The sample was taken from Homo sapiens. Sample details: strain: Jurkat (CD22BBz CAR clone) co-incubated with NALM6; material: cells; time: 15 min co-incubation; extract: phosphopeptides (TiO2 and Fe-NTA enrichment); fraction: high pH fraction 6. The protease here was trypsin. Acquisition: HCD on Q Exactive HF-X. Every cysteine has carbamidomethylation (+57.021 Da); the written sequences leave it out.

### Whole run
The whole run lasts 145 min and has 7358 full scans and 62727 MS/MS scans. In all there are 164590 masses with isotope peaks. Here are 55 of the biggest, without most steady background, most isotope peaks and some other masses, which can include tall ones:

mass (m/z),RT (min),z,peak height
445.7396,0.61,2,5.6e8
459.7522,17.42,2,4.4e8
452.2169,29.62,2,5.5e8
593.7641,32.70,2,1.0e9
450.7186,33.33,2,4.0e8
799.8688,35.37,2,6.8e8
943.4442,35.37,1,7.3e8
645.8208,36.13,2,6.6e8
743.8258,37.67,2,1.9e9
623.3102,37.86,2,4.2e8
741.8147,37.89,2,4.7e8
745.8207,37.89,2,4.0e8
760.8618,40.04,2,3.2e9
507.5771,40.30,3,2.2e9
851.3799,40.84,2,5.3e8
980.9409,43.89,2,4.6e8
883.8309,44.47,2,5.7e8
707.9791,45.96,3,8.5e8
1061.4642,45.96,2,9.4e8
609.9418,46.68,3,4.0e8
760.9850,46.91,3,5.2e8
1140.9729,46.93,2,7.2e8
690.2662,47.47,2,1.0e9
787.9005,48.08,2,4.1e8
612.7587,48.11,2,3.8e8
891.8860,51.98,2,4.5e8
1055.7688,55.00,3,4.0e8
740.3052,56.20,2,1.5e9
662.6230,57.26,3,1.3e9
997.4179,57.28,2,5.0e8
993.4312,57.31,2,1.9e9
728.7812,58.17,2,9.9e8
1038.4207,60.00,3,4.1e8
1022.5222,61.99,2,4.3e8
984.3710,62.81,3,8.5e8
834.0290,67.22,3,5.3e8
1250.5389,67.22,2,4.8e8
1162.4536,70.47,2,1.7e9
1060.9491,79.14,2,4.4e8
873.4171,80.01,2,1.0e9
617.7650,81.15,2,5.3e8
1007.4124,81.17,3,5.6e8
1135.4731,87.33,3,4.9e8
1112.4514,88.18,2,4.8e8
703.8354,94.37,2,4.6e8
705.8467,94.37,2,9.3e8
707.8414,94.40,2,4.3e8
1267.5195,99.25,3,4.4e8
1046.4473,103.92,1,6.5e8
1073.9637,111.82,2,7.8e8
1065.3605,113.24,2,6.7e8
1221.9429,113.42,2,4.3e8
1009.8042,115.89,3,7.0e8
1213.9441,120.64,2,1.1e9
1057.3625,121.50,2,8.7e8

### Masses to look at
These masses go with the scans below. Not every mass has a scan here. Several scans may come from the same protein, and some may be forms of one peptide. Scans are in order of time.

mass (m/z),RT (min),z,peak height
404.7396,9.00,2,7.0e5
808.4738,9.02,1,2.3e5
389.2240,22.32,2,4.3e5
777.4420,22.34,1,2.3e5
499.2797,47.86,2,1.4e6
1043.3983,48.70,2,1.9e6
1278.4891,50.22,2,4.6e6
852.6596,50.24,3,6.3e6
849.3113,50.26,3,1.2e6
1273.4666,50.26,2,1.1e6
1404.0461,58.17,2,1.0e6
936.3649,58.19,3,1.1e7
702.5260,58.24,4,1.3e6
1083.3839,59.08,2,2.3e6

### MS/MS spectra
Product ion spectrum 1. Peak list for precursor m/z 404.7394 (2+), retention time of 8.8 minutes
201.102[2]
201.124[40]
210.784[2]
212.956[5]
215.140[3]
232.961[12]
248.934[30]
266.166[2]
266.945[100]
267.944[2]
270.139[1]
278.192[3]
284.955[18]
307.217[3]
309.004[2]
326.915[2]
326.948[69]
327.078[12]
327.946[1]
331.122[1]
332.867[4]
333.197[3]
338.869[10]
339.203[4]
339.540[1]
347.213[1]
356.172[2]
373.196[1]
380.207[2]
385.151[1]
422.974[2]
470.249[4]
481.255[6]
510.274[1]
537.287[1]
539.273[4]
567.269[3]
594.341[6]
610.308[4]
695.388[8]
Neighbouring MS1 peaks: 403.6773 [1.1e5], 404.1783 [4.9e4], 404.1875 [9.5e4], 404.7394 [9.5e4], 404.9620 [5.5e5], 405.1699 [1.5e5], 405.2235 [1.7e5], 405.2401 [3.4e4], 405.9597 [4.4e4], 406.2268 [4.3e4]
Possible sequences:
- ITITNDK[+4.0251] 0.85
- ITLTNDK[+4.0251] 0.05
The I/L forms fit the peaks equally well.
Source protein: Heat shock cognate 71 kDa protein (HSPA8, P11142) (or a close relative)
Matched peaks (top candidate): b2 215.140; y2 266.166; y3 380.207; y4 481.255; y5 594.341; y6 695.388

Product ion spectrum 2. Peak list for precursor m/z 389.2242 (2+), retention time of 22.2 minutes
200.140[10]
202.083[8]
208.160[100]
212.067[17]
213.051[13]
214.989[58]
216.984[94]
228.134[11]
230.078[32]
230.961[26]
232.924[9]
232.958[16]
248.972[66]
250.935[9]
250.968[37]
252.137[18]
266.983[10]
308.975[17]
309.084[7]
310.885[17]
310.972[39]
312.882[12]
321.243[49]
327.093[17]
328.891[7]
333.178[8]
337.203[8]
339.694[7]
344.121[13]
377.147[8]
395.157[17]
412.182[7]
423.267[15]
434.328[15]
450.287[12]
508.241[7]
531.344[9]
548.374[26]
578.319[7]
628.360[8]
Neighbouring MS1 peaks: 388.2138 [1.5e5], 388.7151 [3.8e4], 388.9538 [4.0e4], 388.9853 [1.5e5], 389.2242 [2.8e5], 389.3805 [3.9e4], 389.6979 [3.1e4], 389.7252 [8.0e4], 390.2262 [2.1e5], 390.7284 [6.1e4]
Possible sequences:
- DNNLLGK[+4.0251] 0.98
Source protein: Heat shock cognate 71 kDa protein (HSPA8, P11142) (or a close relative)
Matched peaks: a2 202.083; y2 208.160; b2-H2O 212.067; b2-NH3 213.051; b2 230.078; y3 321.243; b3-NH3 327.093; b3 344.121; y4 434.328; y5-NH3 531.344; y5 548.374

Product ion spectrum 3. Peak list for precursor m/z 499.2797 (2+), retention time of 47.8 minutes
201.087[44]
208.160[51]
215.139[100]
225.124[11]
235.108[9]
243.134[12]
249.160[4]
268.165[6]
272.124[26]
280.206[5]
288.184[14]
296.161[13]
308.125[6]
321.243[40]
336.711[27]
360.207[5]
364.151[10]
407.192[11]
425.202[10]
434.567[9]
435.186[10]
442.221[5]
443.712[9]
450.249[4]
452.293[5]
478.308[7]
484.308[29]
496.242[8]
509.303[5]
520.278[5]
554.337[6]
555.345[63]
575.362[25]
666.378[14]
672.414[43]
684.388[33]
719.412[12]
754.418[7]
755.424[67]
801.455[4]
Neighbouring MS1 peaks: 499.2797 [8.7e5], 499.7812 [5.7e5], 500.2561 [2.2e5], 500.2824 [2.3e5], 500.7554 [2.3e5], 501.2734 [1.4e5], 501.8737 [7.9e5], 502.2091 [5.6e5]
Possible sequences:
- EIAEAYLGK[+4.0251] 0.99
Source protein: Heat shock cognate 71 kDa protein (HSPA8, P11142)
Matched peaks: int AE 201.087; y2 208.160; a2 215.139; b2-H2O 225.124; int AY 235.108; b2 243.134; int AEA 272.124; b3-H2O 296.161; y3 321.243; int EAY 364.151; b4-H2O 425.202; int AEAY 435.186; y4 484.308; b5-H2O 496.242; y5 555.345; y6-H2O 666.378; y6 684.388; y7 755.424

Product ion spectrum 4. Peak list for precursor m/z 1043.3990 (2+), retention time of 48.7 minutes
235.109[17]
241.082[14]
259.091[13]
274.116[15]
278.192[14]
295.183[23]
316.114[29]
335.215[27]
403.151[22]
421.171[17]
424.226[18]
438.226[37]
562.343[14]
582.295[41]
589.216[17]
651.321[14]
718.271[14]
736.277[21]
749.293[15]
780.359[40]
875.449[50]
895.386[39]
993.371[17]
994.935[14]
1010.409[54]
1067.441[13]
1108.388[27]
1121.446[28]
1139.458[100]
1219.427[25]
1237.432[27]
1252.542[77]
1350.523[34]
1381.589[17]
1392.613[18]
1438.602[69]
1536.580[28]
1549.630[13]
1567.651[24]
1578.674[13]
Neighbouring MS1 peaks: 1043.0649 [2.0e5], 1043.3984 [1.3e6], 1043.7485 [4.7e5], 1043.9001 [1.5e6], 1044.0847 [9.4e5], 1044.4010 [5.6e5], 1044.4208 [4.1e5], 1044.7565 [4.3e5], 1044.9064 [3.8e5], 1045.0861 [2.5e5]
Possible sequences:
- FSGEEGEIEDDES[+79.9663]GTENR[+6.0201] 0.95
- FSGEEGEIEDDESGT[+79.9663]ENR[+6.0201] 0.05
Positional isomers that this scan does not fully resolve.
Source protein: Thyroid hormone receptor-associated protein 3 (THRAP3, Q9Y2W1)
Matched peaks (top candidate): b2 235.109; int EE-H2O 241.082; int EE 259.091; b3-H2O 274.116; y2 295.183; int GEE 316.114; b4 421.171; y3 424.226; y5 582.295; y6-H3PO4 651.321; b7-H2O 718.271; b7 736.277; y6 749.293; y7-H3PO4 780.359; y8-H3PO4 895.386; y8 993.371; y9-H3PO4 1010.409; y9 1108.388; y10-H3PO4 1139.458; y10-H2O 1219.427; y10 1237.432; y11-H3PO4 1252.542; y11 1350.523; y12-H3PO4 1381.589; y13-H3PO4 1438.602; y13 1536.580; y14-H3PO4 1567.651

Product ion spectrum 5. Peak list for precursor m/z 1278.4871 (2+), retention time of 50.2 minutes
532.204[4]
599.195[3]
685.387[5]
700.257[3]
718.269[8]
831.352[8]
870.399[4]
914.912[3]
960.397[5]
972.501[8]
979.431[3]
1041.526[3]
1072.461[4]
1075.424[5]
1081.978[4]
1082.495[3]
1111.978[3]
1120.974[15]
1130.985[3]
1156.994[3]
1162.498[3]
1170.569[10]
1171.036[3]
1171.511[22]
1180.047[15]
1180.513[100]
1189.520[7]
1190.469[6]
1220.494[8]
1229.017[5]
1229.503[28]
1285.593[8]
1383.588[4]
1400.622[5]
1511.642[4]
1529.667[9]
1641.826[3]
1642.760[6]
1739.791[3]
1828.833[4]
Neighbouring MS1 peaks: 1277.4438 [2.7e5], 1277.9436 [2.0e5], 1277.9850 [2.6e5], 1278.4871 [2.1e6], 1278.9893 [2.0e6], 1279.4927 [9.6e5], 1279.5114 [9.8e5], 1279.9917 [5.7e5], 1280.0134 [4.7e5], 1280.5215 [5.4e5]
Possible sequences:
- FS[+79.9663]GEEGEIEDDES[+79.9663]GTENR[+6.0201]EEK[+4.0251] 0.95
Source protein: Thyroid hormone receptor-associated protein 3 (THRAP3, Q9Y2W1)
Matched peaks: b5-H3PO4 532.204; y5 685.387; b7-H3PO4 718.269; b8-H3PO4 831.352; y16-H3PO4^2 914.912; b9-H3PO4 960.397; y8 972.501; y17-H3PO4^2 979.431; y9-H3PO4 1041.526; y19-H3PO4^2 1072.461; b10-H3PO4 1075.424; y10-H3PO4 1170.569; b11-H3PO4 1190.469; prec-H3PO4^2 1229.503; y11-H3PO4 1285.593; y11 1383.588; y12-H3PO4 1400.622; y13-H3PO4 1529.667; y14-H3PO4 1642.760; y16-H3PO4 1828.833

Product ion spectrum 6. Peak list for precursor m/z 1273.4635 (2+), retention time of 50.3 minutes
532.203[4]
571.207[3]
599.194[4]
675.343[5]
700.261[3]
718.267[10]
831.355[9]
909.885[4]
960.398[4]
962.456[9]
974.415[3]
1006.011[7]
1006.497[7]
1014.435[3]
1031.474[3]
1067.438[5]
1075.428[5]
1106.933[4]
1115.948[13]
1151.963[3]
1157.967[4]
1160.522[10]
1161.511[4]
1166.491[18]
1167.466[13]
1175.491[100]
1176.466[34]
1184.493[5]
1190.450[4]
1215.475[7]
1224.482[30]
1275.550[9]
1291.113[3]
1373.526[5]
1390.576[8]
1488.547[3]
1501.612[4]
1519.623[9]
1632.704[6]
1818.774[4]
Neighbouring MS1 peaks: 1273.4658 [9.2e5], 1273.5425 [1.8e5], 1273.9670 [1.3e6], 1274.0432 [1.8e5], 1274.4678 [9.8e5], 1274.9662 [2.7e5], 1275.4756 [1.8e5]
Relative to scan 5, this peptide measures about 10.05 Da lighter. Shifted by that mass: that scan's y5 to 675.343, y8 to 962.456, y11 to 1373.526.
Possible sequences:
- FS[+79.9663]GEEGEIEDDES[+79.9663]GTENREEK 0.98
Source protein: Thyroid hormone receptor-associated protein 3 (THRAP3, Q9Y2W1)
Matched peaks: b5-H3PO4 532.203; y5 675.343; b7-H3PO4 718.267; b8-H3PO4 831.355; y16-H3PO4^2 909.885; b9-H3PO4 960.398; y8 962.456; y17-H3PO4^2 974.415; y9-H3PO4 1031.474; y19-H3PO4^2 1067.438; b10-H3PO4 1075.428; y10-H3PO4 1160.522; b11-H3PO4 1190.450; prec-H3PO4^2 1224.482; y11-H3PO4 1275.550; y11 1373.526; y12-H3PO4 1390.576; y12 1488.547; y13-H3PO4 1519.623; y14-H3PO4 1632.704; y16-H3PO4 1818.774

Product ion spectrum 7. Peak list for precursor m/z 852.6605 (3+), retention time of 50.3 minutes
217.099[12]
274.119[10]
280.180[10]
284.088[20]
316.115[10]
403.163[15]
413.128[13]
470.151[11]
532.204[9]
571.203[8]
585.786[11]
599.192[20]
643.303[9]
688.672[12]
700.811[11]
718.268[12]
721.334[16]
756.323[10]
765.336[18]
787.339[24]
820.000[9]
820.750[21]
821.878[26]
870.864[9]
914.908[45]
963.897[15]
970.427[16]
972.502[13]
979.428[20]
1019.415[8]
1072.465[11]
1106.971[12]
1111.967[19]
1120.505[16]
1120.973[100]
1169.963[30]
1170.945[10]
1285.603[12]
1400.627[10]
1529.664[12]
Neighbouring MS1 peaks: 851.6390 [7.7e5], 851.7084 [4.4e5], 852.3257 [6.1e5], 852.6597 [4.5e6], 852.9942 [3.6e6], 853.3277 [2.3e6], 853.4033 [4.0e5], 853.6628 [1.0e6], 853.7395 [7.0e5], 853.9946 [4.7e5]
Possible sequences:
- FS[+79.9663]GEEGEIEDDES[+79.9663]GTENR[+6.0201]EEK[+4.0251] 0.95
Source protein: Thyroid hormone receptor-associated protein 3 (THRAP3, Q9Y2W1)
Matched peaks: b2-H3PO4 217.099; b3-H3PO4 274.119; y2 280.180; int GEE 316.115; b4-H3PO4 403.163; b5-H3PO4 532.204; y10-H3PO4^2 585.786; y11-H3PO4^2 643.303; y12-H3PO4^2 700.811; b7-H3PO4 718.268; y13-H3PO4^2 765.336; prec-H3PO4^3 820.000; y14-H3PO4^2 821.878; y14^2 870.864; y16-H3PO4^2 914.908; y16^2 963.897; y8 972.502; y17-H3PO4^2 979.428; y17-H2O^2 1019.415; y19-H3PO4^2 1072.465; y11-H3PO4 1285.603; y12-H3PO4 1400.627; y13-H3PO4 1529.664

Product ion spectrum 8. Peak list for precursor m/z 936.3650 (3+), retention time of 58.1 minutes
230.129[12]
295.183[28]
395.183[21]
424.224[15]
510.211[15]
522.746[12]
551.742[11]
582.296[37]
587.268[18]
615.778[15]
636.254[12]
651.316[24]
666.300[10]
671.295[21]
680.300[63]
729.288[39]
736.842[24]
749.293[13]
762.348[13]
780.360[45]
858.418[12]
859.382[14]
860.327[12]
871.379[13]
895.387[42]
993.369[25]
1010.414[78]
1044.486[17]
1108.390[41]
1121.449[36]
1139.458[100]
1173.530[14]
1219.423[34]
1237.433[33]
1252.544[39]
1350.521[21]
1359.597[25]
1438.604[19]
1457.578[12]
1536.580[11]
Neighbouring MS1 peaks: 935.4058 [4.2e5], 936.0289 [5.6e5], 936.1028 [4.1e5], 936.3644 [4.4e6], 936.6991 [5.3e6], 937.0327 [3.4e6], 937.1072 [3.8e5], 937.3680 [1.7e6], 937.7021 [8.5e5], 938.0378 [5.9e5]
Compared with scan 4, this peptide measures about 721.29 Da heavier. Shared peaks include that scan's y3, y5, y6, y8, y9, y10, y11 and y13. Moved by the same mass: that scan's b7 to 1457.578 (b12 here).
Possible sequences:
- WAHDK[+4.0251]FS[+79.9663]GEEGEIEDDES[+79.9663]GTENR[+6.0201] 0.95
Source protein: Thyroid hormone receptor-associated protein 3 (THRAP3, Q9Y2W1)
Matched peaks: a2 230.129; y2 295.183; b3 395.183; y3 424.224; b4 510.211; b9-H3PO4^2 522.746; y5 582.296; b10-H3PO4^2 587.268; b11-H3PO4^2 615.778; b10^2 636.254; y6-H3PO4 651.316; b12-H3PO4^2 680.300; b12^2 729.288; b13-H3PO4^2 736.842; y6 749.293; y7-H3PO4 780.360; b7-H3PO4 858.418; y7-H2O 860.327; y8-H3PO4 895.387; y8 993.369; y9-H3PO4 1010.414; b9-H3PO4 1044.486; y9 1108.390; y10-H3PO4 1139.458; b10-H3PO4 1173.530; y10-H2O 1219.423; y10 1237.433; y11-H3PO4 1252.544; y11 1350.521; b12-H3PO4 1359.597; y13-H3PO4 1438.604; b12 1457.578; y13 1536.580

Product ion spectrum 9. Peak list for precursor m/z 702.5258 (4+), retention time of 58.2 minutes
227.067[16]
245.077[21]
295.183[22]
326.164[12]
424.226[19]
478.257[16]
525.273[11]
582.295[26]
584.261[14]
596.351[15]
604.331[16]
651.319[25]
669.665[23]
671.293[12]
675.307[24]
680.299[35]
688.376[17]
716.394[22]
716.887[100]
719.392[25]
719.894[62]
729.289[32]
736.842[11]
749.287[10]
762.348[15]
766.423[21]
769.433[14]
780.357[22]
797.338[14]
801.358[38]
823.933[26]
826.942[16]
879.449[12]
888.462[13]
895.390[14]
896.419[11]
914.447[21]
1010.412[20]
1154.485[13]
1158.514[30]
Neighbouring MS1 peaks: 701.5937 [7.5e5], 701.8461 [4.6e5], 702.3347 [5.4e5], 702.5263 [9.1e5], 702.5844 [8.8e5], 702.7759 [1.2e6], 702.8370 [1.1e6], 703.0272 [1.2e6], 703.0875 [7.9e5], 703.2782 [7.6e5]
The same neutral mass as scan 8, at another charge and at about the same time. Shared peaks include scan 8's b12^2, y2, y3, y5 and y6.
Possible sequences:
- WAHDK[+4.0251]FS[+79.9663]GEEGEIEDDES[+79.9663]GTENR[+6.0201] 0.90
Source protein: Thyroid hormone receptor-associated protein 3 (THRAP3, Q9Y2W1)
Matched peaks: y2 295.183; y6-H3PO4^2 326.164; y3 424.226; y4 525.273; y5 582.295; y6-H3PO4 651.319; b12-H3PO4^2 680.299; b12^2 729.289; b13-H3PO4^2 736.842; y6 749.287; y7-H3PO4 780.357; b14-H3PO4^2 801.358; y8-H3PO4 895.390; y9-H3PO4 1010.412

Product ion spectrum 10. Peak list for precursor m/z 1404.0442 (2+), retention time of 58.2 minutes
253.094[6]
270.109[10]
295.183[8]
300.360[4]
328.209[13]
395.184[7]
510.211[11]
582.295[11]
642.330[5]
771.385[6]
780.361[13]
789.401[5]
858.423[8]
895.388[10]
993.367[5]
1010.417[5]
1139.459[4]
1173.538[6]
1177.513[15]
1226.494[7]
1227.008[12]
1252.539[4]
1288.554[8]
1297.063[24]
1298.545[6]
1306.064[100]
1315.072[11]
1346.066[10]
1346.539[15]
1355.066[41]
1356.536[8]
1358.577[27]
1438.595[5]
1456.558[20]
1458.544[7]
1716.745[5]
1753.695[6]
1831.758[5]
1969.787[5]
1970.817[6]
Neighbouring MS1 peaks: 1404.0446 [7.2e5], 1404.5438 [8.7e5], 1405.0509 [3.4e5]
The same neutral mass as scan 8, in a different charge state and at about the same time. The peaks in common include that scan's b3, b4, y2, y5 and y8.
Possible sequences:
- WAHDK[+4.0251]FS[+79.9663]GEEGEIEDDES[+79.9663]GTENR[+6.0201] 0.95
Source protein: Thyroid hormone receptor-associated protein 3 (THRAP3, Q9Y2W1)
Matched peaks: y2 295.183; b3 395.184; b4 510.211; y5 582.295; b5 642.330; b6-H2O 771.385; y7-H3PO4 780.361; b6 789.401; b7-H3PO4 858.423; y8-H3PO4 895.388; y8 993.367; y9-H3PO4 1010.417; y10-H3PO4 1139.459; b10-H3PO4 1173.538; y21-H3PO4^2 1226.494; y11-H3PO4 1252.539; prec-H3PO4^2 1355.066; y13-H3PO4 1438.595; b15-H3PO4 1716.745

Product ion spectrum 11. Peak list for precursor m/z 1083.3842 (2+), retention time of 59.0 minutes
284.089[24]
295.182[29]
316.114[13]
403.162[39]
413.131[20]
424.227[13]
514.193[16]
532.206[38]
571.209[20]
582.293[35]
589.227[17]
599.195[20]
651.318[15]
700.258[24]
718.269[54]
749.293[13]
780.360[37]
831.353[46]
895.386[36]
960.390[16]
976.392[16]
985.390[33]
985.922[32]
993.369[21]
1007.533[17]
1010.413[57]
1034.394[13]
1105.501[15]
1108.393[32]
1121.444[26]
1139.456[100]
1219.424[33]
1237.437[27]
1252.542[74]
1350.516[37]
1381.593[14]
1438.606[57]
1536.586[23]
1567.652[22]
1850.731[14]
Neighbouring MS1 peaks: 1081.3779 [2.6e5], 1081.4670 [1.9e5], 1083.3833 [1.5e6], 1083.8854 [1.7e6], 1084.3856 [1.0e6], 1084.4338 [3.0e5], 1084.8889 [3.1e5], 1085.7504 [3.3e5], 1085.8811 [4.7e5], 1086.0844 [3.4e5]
Relative to scan 4, the neutral mass is about 79.97 Da heavier. The peaks in common include scan 4's y3, y5, y6, y8, y9, y10, y11 and y13.
Possible sequences:
- FS[+79.9663]GEEGEIEDDES[+79.9663]GTENR[+6.0201] 0.95
- FS[+79.9663]GEEGEIEDDESGT[+79.9663]ENR[+6.0201] 0.05
Positional isomers that this scan does not fully resolve.
Source protein: Thyroid hormone receptor-associated protein 3 (THRAP3, Q9Y2W1)
Matched peaks (top candidate): y2 295.182; int GEE 316.114; b4-H3PO4 403.162; y3 424.227; b5-H3PO4 532.206; y5 582.293; b6-H3PO4 589.227; y6-H3PO4 651.318; b7-H3PO4 718.269; y6 749.293; y7-H3PO4 780.360; b8-H3PO4 831.353; y8-H3PO4 895.386; b9-H3PO4 960.390; y8 993.369; y9-H3PO4 1010.413; prec-H3PO4^2 1034.394; y9 1108.393; y10-H3PO4 1139.456; y10-H2O 1219.424; y10 1237.437; y11-H3PO4 1252.542; y11 1350.516; y12-H3PO4 1381.593; y13-H3PO4 1438.606; y13 1536.586; y14-H3PO4 1567.652

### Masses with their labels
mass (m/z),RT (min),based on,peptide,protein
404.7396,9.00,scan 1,ITITNDK[+4.0251],HSPA8 (or a close relative)
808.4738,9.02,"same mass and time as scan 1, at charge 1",ITITNDK[+4.0251],HSPA8 (or a close relative)
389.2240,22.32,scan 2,DNNLLGK[+4.0251],HSPA8 (or a close relative)
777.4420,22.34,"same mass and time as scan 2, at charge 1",DNNLLGK[+4.0251],HSPA8 (or a close relative)
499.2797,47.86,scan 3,EIAEAYLGK[+4.0251],HSPA8
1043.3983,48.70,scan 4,FSGEEGEIEDDES[+79.9663]GTENR[+6.0201] (site uncertain),THRAP3
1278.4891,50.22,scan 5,FS[+79.9663]GEEGEIEDDES[+79.9663]GTENR[+6.0201]EEK[+4.0251],THRAP3
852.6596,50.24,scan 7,FS[+79.9663]GEEGEIEDDES[+79.9663]GTENR[+6.0201]EEK[+4.0251],THRAP3
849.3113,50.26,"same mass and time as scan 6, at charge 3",FS[+79.9663]GEEGEIEDDES[+79.9663]GTENREEK,THRAP3
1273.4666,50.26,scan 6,FS[+79.9663]GEEGEIEDDES[+79.9663]GTENREEK,THRAP3
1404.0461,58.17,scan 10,WAHDK[+4.0251]FS[+79.9663]GEEGEIEDDES[+79.9663]GTENR[+6.0201],THRAP3
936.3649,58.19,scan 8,WAHDK[+4.0251]FS[+79.9663]GEEGEIEDDES[+79.9663]GTENR[+6.0201],THRAP3
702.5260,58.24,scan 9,WAHDK[+4.0251]FS[+79.9663]GEEGEIEDDES[+79.9663]GTENR[+6.0201],THRAP3
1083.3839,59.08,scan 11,FS[+79.9663]GEEGEIEDDES[+79.9663]GTENR[+6.0201] (site uncertain),THRAP3

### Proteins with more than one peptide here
- Scans 1, 2 and 3: 3 peptides of Heat shock cognate 71 kDa protein (HSPA8, P11142). These scans cover residues 129-137, 452-458 and 501-507 of its 646 residues. 2 of the peptides could also come from a close relative.
- Scans 4, 5, 6, 7, 8, 9, 10 and 11: 3 peptides of Thyroid hormone receptor-associated protein 3 (THRAP3, Q9Y2W1). These scans cover residues 922-947 of its 955 residues.